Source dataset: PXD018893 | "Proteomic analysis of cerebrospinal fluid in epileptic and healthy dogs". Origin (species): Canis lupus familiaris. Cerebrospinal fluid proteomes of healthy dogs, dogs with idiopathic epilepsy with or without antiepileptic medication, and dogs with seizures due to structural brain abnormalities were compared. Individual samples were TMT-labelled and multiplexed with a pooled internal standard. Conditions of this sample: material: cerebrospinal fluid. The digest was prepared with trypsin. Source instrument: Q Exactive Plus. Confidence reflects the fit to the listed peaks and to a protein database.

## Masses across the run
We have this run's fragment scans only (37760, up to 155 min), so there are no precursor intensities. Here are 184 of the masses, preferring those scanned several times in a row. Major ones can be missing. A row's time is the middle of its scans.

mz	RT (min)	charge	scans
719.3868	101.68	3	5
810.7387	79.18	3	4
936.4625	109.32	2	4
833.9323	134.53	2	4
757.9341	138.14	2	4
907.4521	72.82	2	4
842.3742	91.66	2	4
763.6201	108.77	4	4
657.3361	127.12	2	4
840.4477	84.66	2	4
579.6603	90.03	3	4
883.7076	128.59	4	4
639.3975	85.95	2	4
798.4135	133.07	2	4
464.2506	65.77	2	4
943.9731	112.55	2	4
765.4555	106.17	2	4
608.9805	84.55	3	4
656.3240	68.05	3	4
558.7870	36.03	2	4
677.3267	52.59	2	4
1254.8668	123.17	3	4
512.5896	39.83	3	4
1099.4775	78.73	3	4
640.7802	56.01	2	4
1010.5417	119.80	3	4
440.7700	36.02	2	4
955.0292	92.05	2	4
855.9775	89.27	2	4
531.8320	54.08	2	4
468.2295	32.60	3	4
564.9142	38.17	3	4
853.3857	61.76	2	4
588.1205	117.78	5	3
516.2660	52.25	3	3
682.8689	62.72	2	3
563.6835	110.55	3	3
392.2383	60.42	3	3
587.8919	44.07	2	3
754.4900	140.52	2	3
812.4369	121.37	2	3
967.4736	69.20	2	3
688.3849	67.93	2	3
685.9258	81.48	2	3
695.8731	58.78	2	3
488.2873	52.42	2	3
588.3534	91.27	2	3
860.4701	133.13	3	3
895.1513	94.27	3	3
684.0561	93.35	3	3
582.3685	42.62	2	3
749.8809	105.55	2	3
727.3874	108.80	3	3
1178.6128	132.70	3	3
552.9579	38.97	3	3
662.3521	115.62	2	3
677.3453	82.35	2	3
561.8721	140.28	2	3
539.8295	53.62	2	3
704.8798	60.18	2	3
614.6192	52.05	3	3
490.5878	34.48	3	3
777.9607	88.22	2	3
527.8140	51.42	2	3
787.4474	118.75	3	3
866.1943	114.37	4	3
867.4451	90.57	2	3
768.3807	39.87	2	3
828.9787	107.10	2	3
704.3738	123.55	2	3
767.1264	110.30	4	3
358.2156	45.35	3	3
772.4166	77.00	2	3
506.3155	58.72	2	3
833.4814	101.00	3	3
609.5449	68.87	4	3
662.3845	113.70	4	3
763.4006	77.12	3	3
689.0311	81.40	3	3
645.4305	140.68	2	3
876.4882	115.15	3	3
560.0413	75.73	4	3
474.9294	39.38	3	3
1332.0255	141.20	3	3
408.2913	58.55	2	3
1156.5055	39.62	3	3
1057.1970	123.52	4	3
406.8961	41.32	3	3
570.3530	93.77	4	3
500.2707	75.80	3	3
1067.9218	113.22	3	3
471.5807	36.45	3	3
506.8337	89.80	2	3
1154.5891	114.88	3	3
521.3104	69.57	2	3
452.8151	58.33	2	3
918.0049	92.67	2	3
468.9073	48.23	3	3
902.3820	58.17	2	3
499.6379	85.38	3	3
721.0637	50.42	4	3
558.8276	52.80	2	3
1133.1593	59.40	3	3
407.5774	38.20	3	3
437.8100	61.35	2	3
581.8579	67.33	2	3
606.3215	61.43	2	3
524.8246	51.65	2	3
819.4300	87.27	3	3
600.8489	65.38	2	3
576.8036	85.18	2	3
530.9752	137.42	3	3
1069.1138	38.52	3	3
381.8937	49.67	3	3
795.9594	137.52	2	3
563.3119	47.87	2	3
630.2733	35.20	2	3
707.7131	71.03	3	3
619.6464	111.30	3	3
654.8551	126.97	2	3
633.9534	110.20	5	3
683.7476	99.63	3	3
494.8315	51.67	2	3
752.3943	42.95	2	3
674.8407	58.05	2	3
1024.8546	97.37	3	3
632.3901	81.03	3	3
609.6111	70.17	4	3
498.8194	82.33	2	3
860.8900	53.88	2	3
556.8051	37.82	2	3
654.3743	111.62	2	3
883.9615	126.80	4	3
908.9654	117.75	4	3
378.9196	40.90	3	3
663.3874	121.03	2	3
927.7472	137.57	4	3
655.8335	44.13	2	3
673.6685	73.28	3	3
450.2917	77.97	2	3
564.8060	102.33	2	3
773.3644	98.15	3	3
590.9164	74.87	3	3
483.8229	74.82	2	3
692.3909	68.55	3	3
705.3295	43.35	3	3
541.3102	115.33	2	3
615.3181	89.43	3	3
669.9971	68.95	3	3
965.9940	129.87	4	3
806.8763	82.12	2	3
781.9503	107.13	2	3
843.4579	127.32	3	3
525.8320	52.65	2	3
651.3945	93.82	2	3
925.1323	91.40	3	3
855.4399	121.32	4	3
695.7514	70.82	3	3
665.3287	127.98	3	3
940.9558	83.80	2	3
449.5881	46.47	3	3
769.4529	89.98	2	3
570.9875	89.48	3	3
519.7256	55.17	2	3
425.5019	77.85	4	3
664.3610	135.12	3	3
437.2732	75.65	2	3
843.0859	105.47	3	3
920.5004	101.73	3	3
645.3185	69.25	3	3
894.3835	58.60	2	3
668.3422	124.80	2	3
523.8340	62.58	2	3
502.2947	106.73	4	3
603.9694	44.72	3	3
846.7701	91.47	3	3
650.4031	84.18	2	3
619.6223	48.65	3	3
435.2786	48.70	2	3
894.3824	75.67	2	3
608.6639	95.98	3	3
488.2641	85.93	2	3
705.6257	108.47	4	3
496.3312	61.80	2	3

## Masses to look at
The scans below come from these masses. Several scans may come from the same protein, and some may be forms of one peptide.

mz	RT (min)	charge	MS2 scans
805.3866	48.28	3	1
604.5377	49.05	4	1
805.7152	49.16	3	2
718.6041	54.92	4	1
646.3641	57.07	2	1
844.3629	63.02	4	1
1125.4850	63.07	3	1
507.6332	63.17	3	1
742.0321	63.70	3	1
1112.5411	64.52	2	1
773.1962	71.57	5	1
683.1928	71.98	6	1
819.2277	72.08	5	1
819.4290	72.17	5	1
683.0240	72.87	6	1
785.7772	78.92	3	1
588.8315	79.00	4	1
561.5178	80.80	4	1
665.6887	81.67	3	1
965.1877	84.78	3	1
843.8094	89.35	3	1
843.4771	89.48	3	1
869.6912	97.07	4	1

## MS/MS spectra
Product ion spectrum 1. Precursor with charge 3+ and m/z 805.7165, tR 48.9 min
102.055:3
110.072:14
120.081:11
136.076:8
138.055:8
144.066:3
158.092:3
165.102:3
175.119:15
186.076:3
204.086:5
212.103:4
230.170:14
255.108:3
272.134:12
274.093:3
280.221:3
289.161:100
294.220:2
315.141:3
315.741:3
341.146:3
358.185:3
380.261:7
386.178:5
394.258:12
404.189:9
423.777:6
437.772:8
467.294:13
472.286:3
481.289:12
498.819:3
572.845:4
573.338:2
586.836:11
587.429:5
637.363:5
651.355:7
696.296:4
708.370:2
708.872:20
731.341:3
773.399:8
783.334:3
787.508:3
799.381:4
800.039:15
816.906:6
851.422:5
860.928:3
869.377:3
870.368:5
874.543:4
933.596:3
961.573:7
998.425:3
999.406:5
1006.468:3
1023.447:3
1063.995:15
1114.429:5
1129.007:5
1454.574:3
Identified fragments: 175.119 is y1, 289.161 is y2, 404.189 is y3, 696.296 is y5, 783.334 is y6, 870.368 is y7, 999.406 is y8, 1114.429 is y9, 1454.574 is y12, 587.429 is b1, 294.220 is b1++, 787.508 is b3, 394.258 is b3++, 874.543 is b4, 437.772 is b4++, 961.573 is b5, 481.289 is b5++, 586.836 is b7++, 651.355 is b8++, 708.872 is b9++, 773.399 is b10++, 816.906 is b11++, 1006.468 is b14++, 1063.995 is b15++, 158.092 is y1-NH3, 272.134 is y2-NH3, 386.178 is y3-H2O, 472.286 is b5-H2O++, 851.422 is b12-H2O++, 800.039 is prec-NH3+++, 212.103 is internal PN, 341.146 is internal PNE, 102.055 is immonium E, 136.076 is immonium Y, 230.170 is cleaved tag
Hits:
1. [TMT6plex]-K[TMT6plex]AESSPNEDESSYEN[Deamidated]NR, almost certain
From: SPARC (SPARCL1, A0A8P0PH25)

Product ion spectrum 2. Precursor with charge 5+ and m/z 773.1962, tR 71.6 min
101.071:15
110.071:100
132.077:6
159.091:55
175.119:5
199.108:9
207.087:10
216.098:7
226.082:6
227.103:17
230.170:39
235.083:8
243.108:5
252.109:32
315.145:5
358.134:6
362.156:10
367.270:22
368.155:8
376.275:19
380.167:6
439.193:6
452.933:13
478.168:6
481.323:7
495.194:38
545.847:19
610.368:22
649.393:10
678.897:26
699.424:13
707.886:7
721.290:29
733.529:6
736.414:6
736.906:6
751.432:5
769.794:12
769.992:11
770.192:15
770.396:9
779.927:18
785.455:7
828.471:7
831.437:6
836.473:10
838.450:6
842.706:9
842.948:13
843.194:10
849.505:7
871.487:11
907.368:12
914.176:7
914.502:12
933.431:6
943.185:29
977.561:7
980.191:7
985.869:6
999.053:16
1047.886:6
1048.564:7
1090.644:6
Identified fragments: 376.275 is y1, 733.529 is y2, 367.270 is y2++, 481.323 is y4++, 545.847 is y5++, 610.368 is y6++, 678.897 is y7++, 452.933 is y7+++, 736.414 is y8++, 779.927 is y9++, 836.473 is y10++, 999.053 is y13++, 785.455 is y14+++, 828.471 is y15+++, 871.487 is y16+++, 914.176 is y17+++, 943.185 is y18+++, 985.869 is y19+++, 1047.886 is y20+++, 252.109 is b2, 380.167 is b3, 495.194 is b4, 721.290 is b6, 907.368 is b7, 933.431 is b13++, 235.083 is b2-NH3, 362.156 is b3-H2O, 478.168 is b4-NH3, 769.794 is prec-NH3^5, 199.108 is internal PE-CO, 216.098 is internal QS, 227.103 is internal PE, 243.108 is internal NQ, 315.145 is internal WQ, 358.134 is internal NQD, 101.071 is immonium Q, 110.071 is immonium H, 159.091 is immonium W, 230.170 is cleaved tag, 769.992 is prec-NH3^5 isotope, 770.192 is prec-NH3^5 2nd isotope, 770.396 is prec-NH3^5 3rd isotope, 914.502 is y17+++ isotope
Hits:
1. HNQDPEWQSQEEK[TMT6plex]PEVISDHEEIDK[TMT6plex]K[TMT6plex], almost certain
From: SPARC (SPARCL1, A0A8P0PH25)

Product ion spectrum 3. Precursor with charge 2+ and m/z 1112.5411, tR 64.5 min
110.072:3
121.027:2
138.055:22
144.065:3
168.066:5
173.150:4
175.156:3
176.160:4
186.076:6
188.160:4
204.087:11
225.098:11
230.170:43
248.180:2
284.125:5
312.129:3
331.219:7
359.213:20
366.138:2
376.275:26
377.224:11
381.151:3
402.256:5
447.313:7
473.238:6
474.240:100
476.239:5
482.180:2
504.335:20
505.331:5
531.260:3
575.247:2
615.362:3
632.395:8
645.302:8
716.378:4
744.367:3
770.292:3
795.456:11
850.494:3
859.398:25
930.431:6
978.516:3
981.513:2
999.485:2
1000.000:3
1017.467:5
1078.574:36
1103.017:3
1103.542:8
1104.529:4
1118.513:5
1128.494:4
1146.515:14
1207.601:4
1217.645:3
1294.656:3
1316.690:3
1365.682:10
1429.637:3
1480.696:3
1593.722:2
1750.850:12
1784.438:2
Identified fragments: 376.275 is y1, 447.313 is y2, 504.335 is y3, 632.395 is y4, 795.456 is y5, 981.513 is y7, 1078.574 is y8, 1207.601 is y9, 1294.656 is y10, 1365.682 is y11, 1480.696 is y12, 1750.850 is y15, 359.213 is b1, 474.240 is b2, 531.260 is b3, 645.302 is b4, 744.367 is b5, 859.398 is b6, 930.431 is b7, 1017.467 is b8, 1146.515 is b9, 1429.637 is b12, 615.362 is y4-NH3, 1128.494 is b9-H2O, 331.219 is a1, 716.378 is a5, 1118.513 is a9, 1103.542 is prec-H2O++, 284.125 is internal EPG, 575.247 is internal PGEYQ, 230.170 is cleaved tag
Hits:
1. [TMT6plex]-EN[Deamidated]GNVDASEPGEYQGAK[TMT6plex], almost certain
From: SPARC (SPARCL1, A0A8P0PH25)

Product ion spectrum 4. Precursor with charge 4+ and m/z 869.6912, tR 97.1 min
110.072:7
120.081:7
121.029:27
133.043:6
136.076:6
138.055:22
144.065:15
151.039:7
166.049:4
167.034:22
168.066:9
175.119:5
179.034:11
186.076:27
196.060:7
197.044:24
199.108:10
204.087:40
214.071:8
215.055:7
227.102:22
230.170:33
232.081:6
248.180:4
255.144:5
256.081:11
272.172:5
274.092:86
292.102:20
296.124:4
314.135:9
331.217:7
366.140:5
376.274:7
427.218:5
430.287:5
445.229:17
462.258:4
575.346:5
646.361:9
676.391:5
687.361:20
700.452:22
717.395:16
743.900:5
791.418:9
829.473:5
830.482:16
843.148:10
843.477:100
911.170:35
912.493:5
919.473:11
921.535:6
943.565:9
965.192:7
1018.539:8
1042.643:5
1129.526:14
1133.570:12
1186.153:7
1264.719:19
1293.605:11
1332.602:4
Identified fragments: 175.119 is y1, 272.172 is y2, 687.361 is y6, 1129.526 is y10, 743.900 is y11++, 331.217 is b1, 430.287 is b2, 646.361 is b4, 717.395 is b5, 830.482 is b6, 943.565 is b7, 1042.643 is b8, 700.452 is b9++, 921.535 is b13++, 255.144 is y2-NH3, 138.055 is HexNAc fragment oxonium, 144.065 is HexNAc fragment oxonium, 168.066 is HexNAc-2H2O oxonium, 186.076 is HexNAc-H2O oxonium, 204.087 is HexNAc oxonium, 274.092 is NeuAc-H2O oxonium, 292.102 is NeuAc oxonium, 366.140 is HexHexNAc oxonium, 843.477 is Y0+++, 911.170 is Y1+++, 1264.719 is Y0++, 199.108 is internal PT, 230.170 is cleaved tag
Hits:
1. [TMT6plex]-TVSEALLVK[TMT6plex]PTEDGNIMPR, carrying O-linked sugar of composition HexNAc1Hex1NeuAc2 (+947.323 Da) at an undetermined site, highly likely
From: SPARC (SPARCL1, A0A8P0PH25)

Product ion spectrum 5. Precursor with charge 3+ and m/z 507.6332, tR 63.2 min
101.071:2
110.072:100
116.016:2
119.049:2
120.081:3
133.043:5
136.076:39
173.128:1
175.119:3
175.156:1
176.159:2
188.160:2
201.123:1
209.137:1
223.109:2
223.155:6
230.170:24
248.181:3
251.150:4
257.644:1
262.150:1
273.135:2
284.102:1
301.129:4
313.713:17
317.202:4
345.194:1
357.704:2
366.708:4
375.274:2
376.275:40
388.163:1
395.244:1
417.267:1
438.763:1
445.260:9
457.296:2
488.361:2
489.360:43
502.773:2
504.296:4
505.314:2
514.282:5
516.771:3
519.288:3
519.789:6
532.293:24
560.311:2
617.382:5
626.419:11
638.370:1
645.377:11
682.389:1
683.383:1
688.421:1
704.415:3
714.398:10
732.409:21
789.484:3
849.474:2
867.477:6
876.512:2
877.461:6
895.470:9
Identified fragments: 376.275 is y1, 489.360 is y2, 626.419 is y3, 313.713 is y3++, 789.484 is y4, 395.244 is y4++, 876.512 is y5, 438.763 is y5++, 317.202 is b1, 445.260 is b2, 532.293 is b3, 645.377 is b4, 732.409 is b5, 895.470 is b6, 516.771 is b7++, 514.282 is b3-H2O, 714.398 is b5-H2O, 877.461 is b6-H2O, 417.267 is a2, 504.296 is a3, 617.382 is a4, 704.415 is a5, 867.477 is a6, 173.128 is internal SI-CO, 201.123 is internal SI, 223.155 is internal HL-CO, 251.150 is internal HL, 273.135 is internal YH-CO, 301.129 is internal YH, 388.163 is internal SYH, 101.071 is immonium Q, 110.072 is immonium H, 136.076 is immonium Y, 230.170 is cleaved tag
Hits:
1. [TMT6plex]-SQSISYHLK[TMT6plex], almost certain
From: SPARC (SPARCL1, A0A8P0PH25)

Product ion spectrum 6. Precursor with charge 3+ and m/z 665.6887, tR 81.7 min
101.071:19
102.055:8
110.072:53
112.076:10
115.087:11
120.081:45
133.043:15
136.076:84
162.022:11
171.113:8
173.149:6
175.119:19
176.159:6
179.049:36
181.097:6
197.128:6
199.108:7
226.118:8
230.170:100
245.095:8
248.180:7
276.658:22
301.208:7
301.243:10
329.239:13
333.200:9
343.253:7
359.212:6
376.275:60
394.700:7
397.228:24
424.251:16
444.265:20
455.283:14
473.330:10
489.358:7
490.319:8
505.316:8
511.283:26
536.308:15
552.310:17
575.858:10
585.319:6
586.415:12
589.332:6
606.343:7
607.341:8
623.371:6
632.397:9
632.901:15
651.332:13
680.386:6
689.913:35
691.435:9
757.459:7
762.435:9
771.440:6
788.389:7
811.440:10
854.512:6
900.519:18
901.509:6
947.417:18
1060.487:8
Identified fragments: 376.275 is y1, 536.308 is y2, 607.341 is y3, 811.440 is y5, 424.251 is b2, 552.310 is b3, 276.658 is b3++, 333.200 is b4++, 397.228 is b5++, 511.283 is b7++, 589.332 is y3-H2O, 101.071 is immonium Q, 110.072 is immonium H, 120.081 is immonium F, 133.043 is immonium C(cam), 136.076 is immonium Y, 230.170 is cleaved tag
Hits:
1. [TMT6plex]-GHQLQLDYFGAC[Carbamidomethyl]K[TMT6plex], almost certain
From: SPARC (SPARCL1, A0A8P0PH25)

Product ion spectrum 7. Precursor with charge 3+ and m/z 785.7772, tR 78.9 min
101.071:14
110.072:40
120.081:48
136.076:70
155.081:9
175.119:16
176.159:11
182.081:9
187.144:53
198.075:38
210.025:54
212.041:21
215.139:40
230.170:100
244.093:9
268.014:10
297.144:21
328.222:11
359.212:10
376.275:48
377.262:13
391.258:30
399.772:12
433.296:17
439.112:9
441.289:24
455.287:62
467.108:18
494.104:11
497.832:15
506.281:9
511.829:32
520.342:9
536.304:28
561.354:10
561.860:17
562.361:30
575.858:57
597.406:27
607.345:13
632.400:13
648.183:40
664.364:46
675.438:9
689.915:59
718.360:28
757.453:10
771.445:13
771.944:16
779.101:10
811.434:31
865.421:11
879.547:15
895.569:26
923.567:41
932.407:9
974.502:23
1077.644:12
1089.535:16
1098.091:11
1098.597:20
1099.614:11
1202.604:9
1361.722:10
Identified fragments: 376.275 is y1, 536.304 is y2, 607.345 is y3, 664.364 is y4, 811.434 is y5, 974.502 is y6, 1202.604 is y8, 391.258 is b3++, 455.287 is b4++, 511.829 is b5++, 575.858 is b6++, 632.400 is b7++, 689.915 is b8++, 771.445 is b9++, 779.101 is prec-NH3+++, 101.071 is immonium Q, 110.072 is immonium H, 120.081 is immonium F, 136.076 is immonium Y, 230.170 is cleaved tag, 771.944 is b9++ isotope
Hits:
1. [TMT6plex]-K[TMT6plex]GHQLQLDYFGAC[Carbamidomethyl]K[TMT6plex] via the M+3 peak, almost certain
From: SPARC (SPARCL1, A0A8P0PH25)

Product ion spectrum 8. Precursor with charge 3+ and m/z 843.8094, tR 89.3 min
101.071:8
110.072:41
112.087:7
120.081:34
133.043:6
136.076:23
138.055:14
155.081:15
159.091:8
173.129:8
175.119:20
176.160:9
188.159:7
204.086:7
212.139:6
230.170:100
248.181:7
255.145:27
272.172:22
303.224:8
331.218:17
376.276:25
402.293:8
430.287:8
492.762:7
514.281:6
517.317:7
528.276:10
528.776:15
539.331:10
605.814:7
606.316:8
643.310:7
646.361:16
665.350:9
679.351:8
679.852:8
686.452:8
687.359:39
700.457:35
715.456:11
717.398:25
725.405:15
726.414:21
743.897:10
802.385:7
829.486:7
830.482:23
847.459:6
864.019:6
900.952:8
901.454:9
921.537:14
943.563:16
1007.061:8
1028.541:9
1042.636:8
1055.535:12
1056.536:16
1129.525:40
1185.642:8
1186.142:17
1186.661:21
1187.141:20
Identified fragments: 175.119 is y1, 272.172 is y2, 687.359 is y6, 802.385 is y7, 1129.525 is y10, 743.897 is y11++, 331.218 is b1, 430.287 is b2, 517.317 is b3, 646.361 is b4, 717.398 is b5, 830.482 is b6, 943.563 is b7, 1042.636 is b8, 700.457 is b9++, 864.019 is b12++, 921.537 is b13++, 1007.061 is b15++, 255.145 is y2-NH3, 303.224 is a1, 402.293 is a2, 112.087 is immonium R-NH3, 230.170 is cleaved tag
Hits:
1. [TMT6plex]-TVSEALLVK[TMT6plex]PTEDGNIMPR via the M+1 peak, almost certain
From: SPARC (SPARCL1, A0A8P0PH25)

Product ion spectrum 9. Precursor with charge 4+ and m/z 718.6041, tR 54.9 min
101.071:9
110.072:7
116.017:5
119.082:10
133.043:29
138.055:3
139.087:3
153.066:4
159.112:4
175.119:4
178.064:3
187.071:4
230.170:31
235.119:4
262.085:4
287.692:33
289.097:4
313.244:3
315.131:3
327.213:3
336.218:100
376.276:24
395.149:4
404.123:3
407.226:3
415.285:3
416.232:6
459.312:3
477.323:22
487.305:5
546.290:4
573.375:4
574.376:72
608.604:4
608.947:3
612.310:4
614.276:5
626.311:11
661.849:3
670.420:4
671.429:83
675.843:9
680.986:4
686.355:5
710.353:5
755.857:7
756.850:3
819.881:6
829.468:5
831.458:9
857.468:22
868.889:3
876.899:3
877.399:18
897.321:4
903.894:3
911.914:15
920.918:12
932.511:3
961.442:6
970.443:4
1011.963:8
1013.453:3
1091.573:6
Identified fragments: 376.276 is y1, 477.323 is y2, 574.376 is y3, 287.692 is y3++, 671.429 is y4, 336.218 is y4++, 831.458 is y5, 416.232 is y5++, 932.511 is y6, 187.071 is b2, 315.131 is b3, 857.468 is b6, 1091.573 is b8, 546.290 is b8++, 626.311 is b9++, 675.843 is b10++, 755.857 is b11++, 819.881 is b12++, 877.399 is b13++, 920.918 is b14++, 614.276 is b14+++, 970.443 is b15++, 680.986 is b16+++, 459.312 is y2-H2O, 327.213 is y4-H2O++, 407.226 is y5-H2O++, 868.889 is b13-NH3++, 911.914 is b14-H2O++, 961.442 is b15-H2O++, 1011.963 is b16-H2O++, 829.468 is a6, 235.119 is internal PH, 262.085 is internal TC[Carbamidomethyl], 289.097 is internal C[Carbamidomethyl]Q, 395.149 is internal PHC[Carbamidomethyl], 404.123 is internal C[Carbamidomethyl]QD, 415.285 is internal GK[TMT6plex], 101.071 is immonium Q, 110.072 is immonium H, 133.043 is immonium C(cam), 230.170 is cleaved tag
Hits:
1. ADQQGK[TMT6plex]PHC[Carbamidomethyl]VC[Carbamidomethyl]QDSVTC[Carbamidomethyl]PPTK[TMT6plex], almost certain
From: SPARC (SPARCL1, A0A8P0PH25)

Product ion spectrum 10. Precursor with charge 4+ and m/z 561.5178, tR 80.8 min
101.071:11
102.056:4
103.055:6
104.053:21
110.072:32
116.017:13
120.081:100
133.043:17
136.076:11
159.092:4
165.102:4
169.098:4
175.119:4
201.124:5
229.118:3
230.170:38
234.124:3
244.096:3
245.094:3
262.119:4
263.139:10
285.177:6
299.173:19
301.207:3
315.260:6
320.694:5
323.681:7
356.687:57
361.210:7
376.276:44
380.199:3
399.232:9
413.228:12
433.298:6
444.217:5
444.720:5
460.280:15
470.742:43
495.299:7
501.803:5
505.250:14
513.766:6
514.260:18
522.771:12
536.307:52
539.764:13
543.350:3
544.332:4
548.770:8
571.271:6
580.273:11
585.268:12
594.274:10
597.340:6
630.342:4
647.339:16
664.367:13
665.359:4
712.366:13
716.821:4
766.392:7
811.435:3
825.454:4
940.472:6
Identified fragments: 376.276 is y1, 536.307 is y2, 664.367 is y3, 811.435 is y4, 361.210 is b1, 460.280 is b2, 597.340 is b3, 299.173 is b3++, 712.366 is b4, 356.687 is b4++, 825.454 is b5, 413.228 is b5++, 940.472 is b6, 470.742 is b6++, 514.260 is b7++, 594.274 is b8++, 716.821 is b10++, 647.339 is y3-NH3, 505.250 is b7-H2O++, 585.268 is b8-H2O++, 201.124 is internal DI-CO, 229.118 is internal DI, 234.124 is internal NF-CO, 262.119 is internal NF, 101.071 is immonium Q, 104.053 is immonium M, 110.072 is immonium H, 120.081 is immonium F, 133.043 is immonium C(cam), 230.170 is cleaved tag
Hits:
1. [TMT6plex]-MVHDIDSC[Carbamidomethyl]MNFQC[Carbamidomethyl]K[TMT6plex], almost certain
From: SPARC (SPARCL1, A0A8P0PH25)

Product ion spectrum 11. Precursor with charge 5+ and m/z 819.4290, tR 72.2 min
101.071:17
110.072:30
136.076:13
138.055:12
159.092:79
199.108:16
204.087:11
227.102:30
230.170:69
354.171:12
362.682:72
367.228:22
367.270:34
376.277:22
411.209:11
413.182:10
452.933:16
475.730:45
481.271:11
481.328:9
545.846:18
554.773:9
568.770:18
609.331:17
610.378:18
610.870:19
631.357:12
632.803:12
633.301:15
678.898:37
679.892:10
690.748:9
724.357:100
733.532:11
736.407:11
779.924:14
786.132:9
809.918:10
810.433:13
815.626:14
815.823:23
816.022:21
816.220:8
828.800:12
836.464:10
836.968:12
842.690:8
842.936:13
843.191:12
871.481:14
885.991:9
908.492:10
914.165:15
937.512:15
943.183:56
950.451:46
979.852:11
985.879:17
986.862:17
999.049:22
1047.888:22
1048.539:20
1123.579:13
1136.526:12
Identified fragments: 376.277 is y1, 733.532 is y2, 367.270 is y2++, 481.328 is y4++, 545.846 is y5++, 678.898 is y7++, 452.933 is y7+++, 736.407 is y8++, 779.924 is y9++, 836.464 is y10++, 885.991 is y11++, 999.049 is y13++, 871.481 is y16+++, 914.165 is y17+++, 943.183 is y18+++, 985.879 is y19+++, 1047.888 is y20+++, 367.228 is b1, 481.271 is b2, 609.331 is b3, 724.357 is b4, 362.682 is b4++, 411.209 is b5++, 950.451 is b6, 475.730 is b6++, 1136.526 is b7, 568.770 is b7++, 632.803 is b8++, 354.171 is b4-NH3++, 815.626 is prec-NH3^5, 199.108 is internal PE-CO, 227.102 is internal PE, 413.182 is internal PEW, 101.071 is immonium Q, 110.072 is immonium H, 159.092 is immonium W, 230.170 is cleaved tag, 633.301 is b8++ isotope, 815.823 is prec-NH3^5 isotope, 816.022 is prec-NH3^5 2nd isotope, 816.220 is prec-NH3^5 3rd isotope, 836.968 is y10++ isotope
Hits:
1. [TMT6plex]-HNQDPEWQSQEEK[TMT6plex]PEVISDHEEIDK[TMT6plex]K[TMT6plex] via the M+2 peak, highly likely
From: SPARC (SPARCL1, A0A8P0PH25)

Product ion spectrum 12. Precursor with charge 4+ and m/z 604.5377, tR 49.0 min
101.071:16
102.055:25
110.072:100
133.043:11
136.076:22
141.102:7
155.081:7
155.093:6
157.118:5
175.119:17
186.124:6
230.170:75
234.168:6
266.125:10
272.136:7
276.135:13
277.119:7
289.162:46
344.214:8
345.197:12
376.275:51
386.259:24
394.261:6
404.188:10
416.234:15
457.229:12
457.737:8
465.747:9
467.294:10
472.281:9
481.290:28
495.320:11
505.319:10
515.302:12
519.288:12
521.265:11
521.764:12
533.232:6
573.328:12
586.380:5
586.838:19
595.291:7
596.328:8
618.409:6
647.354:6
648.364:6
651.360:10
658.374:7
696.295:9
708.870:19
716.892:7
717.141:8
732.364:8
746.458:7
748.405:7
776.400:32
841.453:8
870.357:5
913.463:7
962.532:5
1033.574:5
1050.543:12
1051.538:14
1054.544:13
Same neutral mass as scan 1, in a different charge state and at about the same time. Recurring here: that scan's b7++, b8++, b9++, y1, y2, y3, y5 and y7.
Identified fragments: 175.119 is y1, 289.162 is y2, 404.188 is y3, 533.232 is y4, 696.295 is y5, 870.357 is y7, 394.261 is b3++, 481.290 is b5++, 586.838 is b7++, 651.360 is b8++, 708.870 is b9++, 272.136 is y2-NH3, 472.281 is b5-H2O++, 102.055 is immonium E, 136.076 is immonium Y, 230.170 is cleaved tag
Hits:
1. [TMT6plex]-K[TMT6plex]AESSPNEDESSYEN[Deamidated]NR, almost certain
From: SPARC (SPARCL1, A0A8P0PH25)

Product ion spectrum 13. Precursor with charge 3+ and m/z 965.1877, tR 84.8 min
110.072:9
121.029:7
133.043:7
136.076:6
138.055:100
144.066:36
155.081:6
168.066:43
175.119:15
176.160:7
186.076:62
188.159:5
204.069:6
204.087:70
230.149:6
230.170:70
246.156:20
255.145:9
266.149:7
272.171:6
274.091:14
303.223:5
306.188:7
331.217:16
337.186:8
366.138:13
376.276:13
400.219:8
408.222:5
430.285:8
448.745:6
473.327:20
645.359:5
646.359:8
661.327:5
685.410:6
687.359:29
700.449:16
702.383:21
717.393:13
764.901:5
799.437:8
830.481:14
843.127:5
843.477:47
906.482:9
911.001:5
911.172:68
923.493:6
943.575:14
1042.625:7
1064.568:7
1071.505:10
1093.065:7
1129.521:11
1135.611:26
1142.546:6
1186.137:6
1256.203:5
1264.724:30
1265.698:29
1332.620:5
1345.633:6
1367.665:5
Identified fragments: 175.119 is y1, 272.171 is y2, 687.359 is y6, 1129.521 is y10, 331.217 is b1, 430.285 is b2, 646.359 is b4, 717.393 is b5, 830.481 is b6, 1042.625 is b8, 700.449 is b9++, 255.145 is y2-NH3, 303.223 is a1, 138.055 is HexNAc fragment oxonium, 144.066 is HexNAc fragment oxonium, 168.066 is HexNAc-2H2O oxonium, 186.076 is HexNAc-H2O oxonium, 204.087 is HexNAc oxonium, 366.138 is HexHexNAc oxonium, 843.477 is Y0+++, 911.172 is Y1+++, 685.410 is internal K[TMT6plex]PTE, 230.170 is cleaved tag
Hits:
1. [TMT6plex]-TVSEALLVK[TMT6plex]PTEDGNIMPR with O-linked sugar of composition HexNAc1Hex1 (+365.132 Da); the site is not settled, highly likely
From: SPARC (SPARCL1, A0A8P0PH25)

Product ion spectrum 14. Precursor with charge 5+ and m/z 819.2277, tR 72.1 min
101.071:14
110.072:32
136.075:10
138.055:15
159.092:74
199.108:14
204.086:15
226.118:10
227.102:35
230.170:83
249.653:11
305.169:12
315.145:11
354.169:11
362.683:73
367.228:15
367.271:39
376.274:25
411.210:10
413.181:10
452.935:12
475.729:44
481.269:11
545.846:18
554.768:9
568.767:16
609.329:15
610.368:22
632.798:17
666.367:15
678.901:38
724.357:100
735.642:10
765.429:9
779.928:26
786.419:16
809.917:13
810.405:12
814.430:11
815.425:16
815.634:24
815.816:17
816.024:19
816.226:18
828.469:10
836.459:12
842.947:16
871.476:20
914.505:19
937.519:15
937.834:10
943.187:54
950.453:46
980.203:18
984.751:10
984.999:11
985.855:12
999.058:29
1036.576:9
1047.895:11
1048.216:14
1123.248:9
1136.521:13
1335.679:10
Identified fragments: 376.274 is y1, 367.271 is y2++, 545.846 is y5++, 610.368 is y6++, 678.901 is y7++, 452.935 is y7+++, 779.928 is y9++, 836.459 is y10++, 999.058 is y13++, 666.367 is y13+++, 828.469 is y15+++, 871.476 is y16+++, 943.187 is y18+++, 985.855 is y19+++, 1047.895 is y20+++, 1123.248 is y22+++, 367.228 is b1, 481.269 is b2, 609.329 is b3, 305.169 is b3++, 724.357 is b4, 362.683 is b4++, 411.210 is b5++, 950.453 is b6, 475.729 is b6++, 1136.521 is b7, 568.767 is b7++, 632.798 is b8++, 354.169 is b4-NH3++, 815.425 is prec-H2O^5, 199.108 is internal PE-CO, 227.102 is internal PE, 315.145 is internal WQ, 413.181 is internal PEW, 101.071 is immonium Q, 110.072 is immonium H, 159.092 is immonium W, 230.170 is cleaved tag
Hits:
1. [TMT6plex]-HNQDPEWQSQEEK[TMT6plex]PEVISDHEEIDK[TMT6plex]K[TMT6plex] via the M+1 peak, highly likely
From: SPARC (SPARCL1, A0A8P0PH25)

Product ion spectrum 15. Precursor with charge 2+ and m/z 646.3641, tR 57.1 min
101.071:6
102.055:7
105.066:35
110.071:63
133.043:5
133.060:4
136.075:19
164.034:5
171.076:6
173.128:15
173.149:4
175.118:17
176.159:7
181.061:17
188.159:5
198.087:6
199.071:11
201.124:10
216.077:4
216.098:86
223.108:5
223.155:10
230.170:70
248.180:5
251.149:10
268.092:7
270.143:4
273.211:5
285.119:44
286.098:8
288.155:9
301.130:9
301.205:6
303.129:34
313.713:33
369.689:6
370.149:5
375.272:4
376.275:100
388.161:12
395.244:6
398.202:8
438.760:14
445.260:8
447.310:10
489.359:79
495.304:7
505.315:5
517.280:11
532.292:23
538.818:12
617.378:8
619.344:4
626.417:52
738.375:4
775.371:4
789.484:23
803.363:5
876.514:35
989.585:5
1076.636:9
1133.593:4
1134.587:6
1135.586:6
Against scan 5, the neutral mass is about 229.16 Da lighter. Shared peaks include that scan's y1, y2, y3, y4, y4++, y5 and y5++. Moved by the same mass: that scan's b2 to 216.098, b3 to 303.129.
Identified fragments: 376.275 is y1, 489.359 is y2, 626.417 is y3, 789.484 is y4, 395.244 is y4++, 876.514 is y5, 438.760 is y5++, 495.304 is y6++, 1076.636 is y7, 538.818 is y7++, 216.098 is b2, 303.129 is b3, 803.363 is b7, 198.087 is b2-H2O, 199.071 is b2-NH3, 285.119 is b3-H2O, 398.202 is b4-H2O, 775.371 is a7, 173.128 is internal SI-CO, 201.124 is internal SI, 223.155 is internal HL-CO, 251.149 is internal HL, 270.143 is internal SIS-H2O, 288.155 is internal SIS, 301.130 is internal YH, 370.149 is internal SYH-H2O, 388.161 is internal SYH, 101.071 is immonium Q, 110.071 is immonium H, 136.075 is immonium Y, 230.170 is cleaved tag
Hits:
1. SQSISYHLK[TMT6plex], almost certain
From: SPARC (SPARCL1, A0A8P0PH25)

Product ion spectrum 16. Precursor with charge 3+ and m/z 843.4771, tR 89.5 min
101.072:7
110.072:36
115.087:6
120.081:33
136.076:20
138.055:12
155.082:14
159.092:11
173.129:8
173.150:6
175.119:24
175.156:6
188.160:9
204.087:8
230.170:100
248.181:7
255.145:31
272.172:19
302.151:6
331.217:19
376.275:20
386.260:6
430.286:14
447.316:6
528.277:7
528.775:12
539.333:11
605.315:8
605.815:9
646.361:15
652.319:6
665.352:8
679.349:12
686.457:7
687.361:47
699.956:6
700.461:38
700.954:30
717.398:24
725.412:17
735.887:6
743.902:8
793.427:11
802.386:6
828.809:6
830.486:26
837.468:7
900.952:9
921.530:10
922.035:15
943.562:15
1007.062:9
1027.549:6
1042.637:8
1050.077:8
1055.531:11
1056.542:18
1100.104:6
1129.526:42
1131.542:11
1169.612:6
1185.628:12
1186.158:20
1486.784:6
Identified fragments: 175.119 is y1, 272.172 is y2, 687.361 is y6, 802.386 is y7, 1129.526 is y10, 1486.784 is y11, 743.902 is y11++, 793.427 is y12++, 1050.077 is y17++, 331.217 is b1, 430.286 is b2, 646.361 is b4, 717.398 is b5, 830.486 is b6, 943.562 is b7, 1042.637 is b8, 700.461 is b9++, 921.530 is b13++, 1007.062 is b15++, 255.145 is y2-NH3, 837.468 is prec-H2O+++, 230.170 is cleaved tag, 922.035 is b13++ isotope
Hits:
1. [TMT6plex]-TVSEALLVK[TMT6plex]PTEDGNIMPR, almost certain
From: SPARC (SPARCL1, A0A8P0PH25)

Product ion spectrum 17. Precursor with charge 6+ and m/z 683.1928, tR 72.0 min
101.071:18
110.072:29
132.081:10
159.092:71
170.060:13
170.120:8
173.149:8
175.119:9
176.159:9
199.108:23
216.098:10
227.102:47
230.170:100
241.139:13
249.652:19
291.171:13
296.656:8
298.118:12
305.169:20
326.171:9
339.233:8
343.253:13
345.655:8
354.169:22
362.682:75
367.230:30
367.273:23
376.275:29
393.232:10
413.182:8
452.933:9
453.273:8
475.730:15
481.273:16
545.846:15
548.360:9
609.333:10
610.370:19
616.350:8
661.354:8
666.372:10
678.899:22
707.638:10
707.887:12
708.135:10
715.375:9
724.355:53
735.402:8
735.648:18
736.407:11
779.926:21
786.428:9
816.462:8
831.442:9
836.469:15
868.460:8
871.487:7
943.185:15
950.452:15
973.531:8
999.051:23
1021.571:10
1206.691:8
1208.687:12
Identified fragments: 376.275 is y1, 367.273 is y2++, 545.846 is y5++, 610.370 is y6++, 678.899 is y7++, 452.933 is y7+++, 736.407 is y8++, 779.926 is y9++, 836.469 is y10++, 999.051 is y13++, 666.372 is y13+++, 871.487 is y16+++, 943.185 is y18+++, 367.230 is b1, 481.273 is b2, 241.139 is b2++, 609.333 is b3, 305.169 is b3++, 724.355 is b4, 362.682 is b4++, 950.452 is b6, 475.730 is b6++, 296.656 is b3-NH3++, 354.169 is b4-NH3++, 339.233 is a1, 453.273 is a2, 199.108 is internal PE-CO, 216.098 is internal QS, 227.102 is internal PE, 326.171 is internal PEV, 413.182 is internal PEW, 616.350 is internal EEK[TMT6plex], 101.071 is immonium Q, 110.072 is immonium H, 159.092 is immonium W, 230.170 is cleaved tag
Hits:
1. [TMT6plex]-HNQDPEWQSQEEK[TMT6plex]PEVISDHEEIDK[TMT6plex]K[TMT6plex] via the M+3 peak, highly likely
From: SPARC (SPARCL1, A0A8P0PH25)

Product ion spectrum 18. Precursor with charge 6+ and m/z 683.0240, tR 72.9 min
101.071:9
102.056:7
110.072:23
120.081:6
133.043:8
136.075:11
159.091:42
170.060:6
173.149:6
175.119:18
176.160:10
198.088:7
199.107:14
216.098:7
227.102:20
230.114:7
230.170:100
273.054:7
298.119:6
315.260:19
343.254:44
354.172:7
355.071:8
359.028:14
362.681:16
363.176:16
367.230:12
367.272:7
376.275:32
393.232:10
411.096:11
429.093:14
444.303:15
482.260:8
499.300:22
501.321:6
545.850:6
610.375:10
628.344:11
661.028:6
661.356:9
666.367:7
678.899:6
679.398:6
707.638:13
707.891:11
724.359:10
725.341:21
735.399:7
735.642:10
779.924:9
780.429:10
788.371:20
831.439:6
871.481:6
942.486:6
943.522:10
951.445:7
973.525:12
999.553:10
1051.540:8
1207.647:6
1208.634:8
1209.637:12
Identified fragments: 376.275 is y1, 367.272 is y2++, 545.850 is y5++, 610.375 is y6++, 678.899 is y7++, 779.924 is y9++, 666.367 is y13+++, 871.481 is y16+++, 367.230 is b1, 482.260 is b2, 725.341 is b4, 363.176 is b4++, 951.445 is b6, 354.172 is b4-H2O++, 101.071 is immonium Q, 102.056 is immonium E, 110.072 is immonium H, 159.091 is immonium W, 230.170 is cleaved tag, 679.398 is y7++ isotope, 780.429 is y9++ isotope
Hits:
1. [TMT6plex]-HN[Deamidated]QDPEWQSQEEK[TMT6plex]PEVISDHEEIDK[TMT6plex]K[TMT6plex] via the M+1 peak, more likely than not
From: SPARC (SPARCL1, A0A8P0PH25), if the peptide is right

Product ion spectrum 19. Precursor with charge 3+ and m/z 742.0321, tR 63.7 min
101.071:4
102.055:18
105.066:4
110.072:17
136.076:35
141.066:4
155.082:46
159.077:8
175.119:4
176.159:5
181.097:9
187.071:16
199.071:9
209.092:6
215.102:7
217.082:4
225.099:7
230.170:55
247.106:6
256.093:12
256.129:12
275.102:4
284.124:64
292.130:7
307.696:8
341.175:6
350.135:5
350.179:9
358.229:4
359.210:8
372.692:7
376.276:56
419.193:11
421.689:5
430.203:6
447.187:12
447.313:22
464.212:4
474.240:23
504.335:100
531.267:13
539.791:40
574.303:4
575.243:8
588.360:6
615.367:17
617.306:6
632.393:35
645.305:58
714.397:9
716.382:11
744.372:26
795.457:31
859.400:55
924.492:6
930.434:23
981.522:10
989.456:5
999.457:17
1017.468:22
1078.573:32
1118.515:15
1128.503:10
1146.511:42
The same neutral mass as scan 3, in a different charge state. The peaks in common include scan 3's b9, y1, y2, y3, y4, y5, y7 and y8.
Identified fragments: 376.276 is y1, 447.313 is y2, 504.335 is y3, 632.393 is y4, 795.457 is y5, 924.492 is y6, 981.522 is y7, 1078.573 is y8, 539.791 is y8++, 359.210 is b1, 474.240 is b2, 645.305 is b4, 744.372 is b5, 859.400 is b6, 930.434 is b7, 1017.468 is b8, 1146.511 is b9, 615.367 is y4-NH3, 999.457 is b8-H2O, 1128.503 is b9-H2O, 617.306 is a4, 716.382 is a5, 1118.515 is a9, 141.066 is internal AS-H2O, 155.082 is internal PG, 159.077 is internal AS, 187.071 is internal DA, 199.071 is internal SE-H2O, 215.102 is internal VD, 217.082 is internal SE, 284.124 is internal EPG, 292.130 is internal YQ, 350.135 is internal GEY, 447.187 is internal PGEY, 575.243 is internal PGEYQ, 101.071 is immonium Q, 102.055 is immonium E, 136.076 is immonium Y, 230.170 is cleaved tag
Hits:
1. [TMT6plex]-EN[Deamidated]GNVDASEPGEYQGAK[TMT6plex], almost certain
From: SPARC (SPARCL1, A0A8P0PH25)

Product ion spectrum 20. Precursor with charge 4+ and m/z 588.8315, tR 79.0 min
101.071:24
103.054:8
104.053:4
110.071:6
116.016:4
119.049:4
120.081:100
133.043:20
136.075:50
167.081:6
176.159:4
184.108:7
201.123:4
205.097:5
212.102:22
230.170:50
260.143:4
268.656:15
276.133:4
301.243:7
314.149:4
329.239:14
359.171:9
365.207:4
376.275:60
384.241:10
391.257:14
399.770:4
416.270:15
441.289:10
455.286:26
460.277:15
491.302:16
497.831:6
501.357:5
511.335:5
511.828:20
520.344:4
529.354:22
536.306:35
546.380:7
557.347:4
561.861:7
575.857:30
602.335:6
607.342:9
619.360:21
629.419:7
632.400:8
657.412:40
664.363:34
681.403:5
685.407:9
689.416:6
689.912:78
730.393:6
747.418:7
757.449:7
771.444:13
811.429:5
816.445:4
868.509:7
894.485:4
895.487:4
Against scan 6, this peptide measures about 357.25 Da heavier. Shared peaks include scan 6's y1, y2, y3 and y5. Shifted by that mass, divided by the ion's charge: scan 6's b3++ to 455.286 (b4++ here), b4++ to 511.828 (b5++ here), b5++ to 575.857 (b6++ here), b7++ to 689.912 (b8++ here).
Identified fragments: 376.275 is y1, 536.306 is y2, 268.656 is y2++, 607.342 is y3, 664.363 is y4, 811.429 is y5, 391.257 is b3++, 455.286 is b4++, 511.828 is b5++, 575.857 is b6++, 384.241 is b6+++, 632.400 is b7++, 689.912 is b8++, 460.277 is b8+++, 771.444 is b9++, 260.143 is y2-NH3++, 681.403 is b8-NH3++, 205.097 is internal FG, 276.133 is internal FGA, 101.071 is immonium Q, 110.071 is immonium H, 120.081 is immonium F, 133.043 is immonium C(cam), 136.075 is immonium Y, 230.170 is cleaved tag
Hits:
1. [TMT6plex]-K[TMT6plex]GHQLQLDYFGAC[Carbamidomethyl]K[TMT6plex], almost certain
From: SPARC (SPARCL1, A0A8P0PH25)

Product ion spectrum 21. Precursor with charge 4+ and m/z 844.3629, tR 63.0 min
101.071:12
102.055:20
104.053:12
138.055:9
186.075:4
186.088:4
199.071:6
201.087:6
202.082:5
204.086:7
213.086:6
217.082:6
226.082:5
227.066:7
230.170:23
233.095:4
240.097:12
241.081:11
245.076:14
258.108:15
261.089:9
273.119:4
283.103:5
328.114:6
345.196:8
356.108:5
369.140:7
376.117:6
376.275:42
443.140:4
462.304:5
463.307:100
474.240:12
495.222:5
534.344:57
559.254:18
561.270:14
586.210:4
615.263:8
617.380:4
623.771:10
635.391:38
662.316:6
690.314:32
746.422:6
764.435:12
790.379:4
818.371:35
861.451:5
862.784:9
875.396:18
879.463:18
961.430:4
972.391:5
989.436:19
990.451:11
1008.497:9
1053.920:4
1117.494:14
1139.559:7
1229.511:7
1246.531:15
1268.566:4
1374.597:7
Identified fragments: 376.275 is y1, 463.307 is y2, 534.344 is y3, 635.391 is y4, 764.435 is y5, 879.463 is y6, 1008.497 is y7, 345.196 is b1, 474.240 is b2, 561.270 is b3, 690.314 is b4, 818.371 is b5, 875.396 is b6, 989.436 is b7, 1117.494 is b8, 1246.531 is b9, 1374.597 is b10, 617.380 is y4-H2O, 746.422 is y5-H2O, 861.451 is y6-H2O, 1229.511 is b9-NH3, 662.316 is a4, 790.379 is a5, 186.088 is internal QG, 199.071 is internal ES-H2O, 201.087 is internal AE, 202.082 is internal SN, 217.082 is internal ES, 227.066 is internal ED-H2O, 233.095 is internal EM-CO, 240.097 is internal EQ-H2O, 245.076 is internal ED, 258.108 is internal EQ, 261.089 is internal EM, 273.119 is internal SNA, 376.117 is internal MED, 101.071 is immonium Q, 102.055 is immonium E, 104.053 is immonium M, 230.170 is cleaved tag
Hits:
1. [TMT6plex]-DESEQGNQEQEEDSSNAEMEDETASK[TMT6plex], almost certain
From: SPARC (SPARCL1, A0A8P0PH25)

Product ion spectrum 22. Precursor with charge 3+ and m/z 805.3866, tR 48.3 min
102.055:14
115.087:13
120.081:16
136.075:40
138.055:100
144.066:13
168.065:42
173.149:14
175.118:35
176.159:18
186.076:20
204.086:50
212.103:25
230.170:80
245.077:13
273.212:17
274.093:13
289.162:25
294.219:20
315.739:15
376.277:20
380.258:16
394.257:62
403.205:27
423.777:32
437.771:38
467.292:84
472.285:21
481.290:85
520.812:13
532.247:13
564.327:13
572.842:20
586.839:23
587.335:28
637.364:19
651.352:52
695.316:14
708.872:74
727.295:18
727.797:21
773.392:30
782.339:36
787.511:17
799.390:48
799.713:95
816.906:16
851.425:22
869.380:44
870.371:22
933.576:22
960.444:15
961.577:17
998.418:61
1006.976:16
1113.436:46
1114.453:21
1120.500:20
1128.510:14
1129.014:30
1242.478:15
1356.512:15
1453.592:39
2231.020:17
Relative to scan 12, this peptide measures about 0.98 Da lighter. Shared peaks include that scan's b3++, b5++, b7++, b8++, b9++, y1 and y2. Shifted by that mass: that scan's y3 to 403.205, y4 to 532.247, y5 to 695.316, y7 to 869.380.
Identified fragments: 175.118 is y1, 289.162 is y2, 403.205 is y3, 532.247 is y4, 695.316 is y5, 782.339 is y6, 869.380 is y7, 998.418 is y8, 1113.436 is y9, 1242.478 is y10, 1356.512 is y11, 1453.592 is y12, 727.295 is y12++, 294.219 is b1++, 787.511 is b3, 394.257 is b3++, 437.771 is b4++, 961.577 is b5, 481.290 is b5++, 586.839 is b7++, 651.352 is b8++, 708.872 is b9++, 773.392 is b10++, 816.906 is b11++, 1120.500 is b16++, 472.285 is b5-H2O++, 520.812 is b6-H2O++, 851.425 is b12-H2O++, 933.576 is a5, 799.390 is prec-H2O+++, 799.713 is prec-NH3+++, 212.103 is internal PN, 245.077 is internal ED, 102.055 is immonium E, 136.075 is immonium Y, 230.170 is cleaved tag, 587.335 is b7++ isotope, 727.797 is y12++ isotope
Hits:
1. [TMT6plex]-K[TMT6plex]AESSPNEDESSYENNR, almost certain
From: SPARC (SPARCL1, A0A8P0PH25)

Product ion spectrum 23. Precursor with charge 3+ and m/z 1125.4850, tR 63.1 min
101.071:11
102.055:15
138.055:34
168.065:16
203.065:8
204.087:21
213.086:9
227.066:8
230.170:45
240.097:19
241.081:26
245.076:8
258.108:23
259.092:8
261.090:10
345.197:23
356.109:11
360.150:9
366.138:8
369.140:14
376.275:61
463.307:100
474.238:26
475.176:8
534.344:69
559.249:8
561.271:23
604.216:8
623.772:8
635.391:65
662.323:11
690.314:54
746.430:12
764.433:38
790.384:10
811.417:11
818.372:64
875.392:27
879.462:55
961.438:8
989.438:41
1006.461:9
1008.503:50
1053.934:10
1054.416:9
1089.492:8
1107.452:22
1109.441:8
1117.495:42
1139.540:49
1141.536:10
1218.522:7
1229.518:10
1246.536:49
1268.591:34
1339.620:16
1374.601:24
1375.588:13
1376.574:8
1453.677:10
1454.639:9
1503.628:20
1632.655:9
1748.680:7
Same neutral mass as scan 21, in a different charge state and at about the same time. The peaks in common include scan 21's b10, y1, y2, y3, y4, y5, y6 and y7.
Identified fragments: 376.275 is y1, 463.307 is y2, 534.344 is y3, 635.391 is y4, 764.433 is y5, 879.462 is y6, 1008.503 is y7, 1139.540 is y8, 1268.591 is y9, 1339.620 is y10, 1453.677 is y11, 345.197 is b1, 474.238 is b2, 561.271 is b3, 690.314 is b4, 818.372 is b5, 875.392 is b6, 989.438 is b7, 1117.495 is b8, 1246.536 is b9, 1374.601 is b10, 1503.628 is b11, 746.430 is y5-H2O, 1229.518 is b9-NH3, 961.438 is a7, 1089.492 is a8, 203.065 is internal DS, 227.066 is internal ED-H2O, 240.097 is internal EQ-H2O, 241.081 is internal EE-H2O, 245.076 is internal ED, 258.108 is internal EQ, 259.092 is internal EE, 261.090 is internal EM, 360.150 is internal SSNA, 101.071 is immonium Q, 102.055 is immonium E, 230.170 is cleaved tag
Hits:
1. [TMT6plex]-DESEQGNQEQEEDSSNAEMEDETASK[TMT6plex], almost certain
From: SPARC (SPARCL1, A0A8P0PH25)

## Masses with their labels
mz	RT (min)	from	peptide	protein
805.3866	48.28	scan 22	[TMT6plex]-K[TMT6plex]AESSPNEDESSYENNR	SPARCL1
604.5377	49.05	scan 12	[TMT6plex]-K[TMT6plex]AESSPNEDESSYEN[Deamidated]NR	SPARCL1
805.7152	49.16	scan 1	[TMT6plex]-K[TMT6plex]AESSPNEDESSYEN[Deamidated]NR	SPARCL1
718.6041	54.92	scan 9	ADQQGK[TMT6plex]PHC[Carbamidomethyl]VC[Carbamidomethyl]QDSVTC[Carbamidomethyl]PPTK[TMT6plex]	SPARCL1
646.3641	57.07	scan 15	SQSISYHLK[TMT6plex]	SPARCL1
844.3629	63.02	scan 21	[TMT6plex]-DESEQGNQEQEEDSSNAEMEDETASK[TMT6plex]	SPARCL1
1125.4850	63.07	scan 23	[TMT6plex]-DESEQGNQEQEEDSSNAEMEDETASK[TMT6plex]	SPARCL1
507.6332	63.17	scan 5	[TMT6plex]-SQSISYHLK[TMT6plex]	SPARCL1
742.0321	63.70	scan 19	[TMT6plex]-EN[Deamidated]GNVDASEPGEYQGAK[TMT6plex]	SPARCL1
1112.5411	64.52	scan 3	[TMT6plex]-EN[Deamidated]GNVDASEPGEYQGAK[TMT6plex]	SPARCL1
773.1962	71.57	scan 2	HNQDPEWQSQEEK[TMT6plex]PEVISDHEEIDK[TMT6plex]K[TMT6plex]	SPARCL1
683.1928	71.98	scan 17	[TMT6plex]-HNQDPEWQSQEEK[TMT6plex]PEVISDHEEIDK[TMT6plex]K[TMT6plex] via the M+3 peak	SPARCL1
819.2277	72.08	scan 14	[TMT6plex]-HNQDPEWQSQEEK[TMT6plex]PEVISDHEEIDK[TMT6plex]K[TMT6plex] via the M+1 peak	SPARCL1
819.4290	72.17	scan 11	[TMT6plex]-HNQDPEWQSQEEK[TMT6plex]PEVISDHEEIDK[TMT6plex]K[TMT6plex] via the M+2 peak	SPARCL1
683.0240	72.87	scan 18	[TMT6plex]-HN[Deamidated]QDPEWQSQEEK[TMT6plex]PEVISDHEEIDK[TMT6plex]K[TMT6plex] via the M+1 peak (uncertain)	SPARCL1, if the peptide is right
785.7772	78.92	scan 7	[TMT6plex]-K[TMT6plex]GHQLQLDYFGAC[Carbamidomethyl]K[TMT6plex] via the M+3 peak	SPARCL1
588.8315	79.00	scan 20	[TMT6plex]-K[TMT6plex]GHQLQLDYFGAC[Carbamidomethyl]K[TMT6plex]	SPARCL1
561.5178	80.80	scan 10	[TMT6plex]-MVHDIDSC[Carbamidomethyl]MNFQC[Carbamidomethyl]K[TMT6plex]	SPARCL1
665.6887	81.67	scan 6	[TMT6plex]-GHQLQLDYFGAC[Carbamidomethyl]K[TMT6plex]	SPARCL1
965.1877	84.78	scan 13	[TMT6plex]-TVSEALLVK[TMT6plex]PTEDGNIMPR plus O-linked sugar of composition HexNAc1Hex1 (+365.132 Da), site not determined	SPARCL1
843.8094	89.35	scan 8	[TMT6plex]-TVSEALLVK[TMT6plex]PTEDGNIMPR via the M+1 peak	SPARCL1
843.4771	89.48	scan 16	[TMT6plex]-TVSEALLVK[TMT6plex]PTEDGNIMPR	SPARCL1
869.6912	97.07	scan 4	[TMT6plex]-TVSEALLVK[TMT6plex]PTEDGNIMPR plus O-linked sugar of composition HexNAc1Hex1NeuAc2 (+947.323 Da), site not determined	SPARCL1

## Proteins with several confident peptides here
- Scans 1, 2, 3, 4, 5, 6, 7, 8, 9, 10, 11, 12, 13, 14, 15, 16, 17, 19, 20, 21, 22 and 23: 10 peptides of SPARC (SPARCL1, A0A8P0PH25). These scans cover residues 283-308, 312-356, 390-398, 410-457, 464-484 and 515-528 of its 682 residues. Scan 18 may belong here too.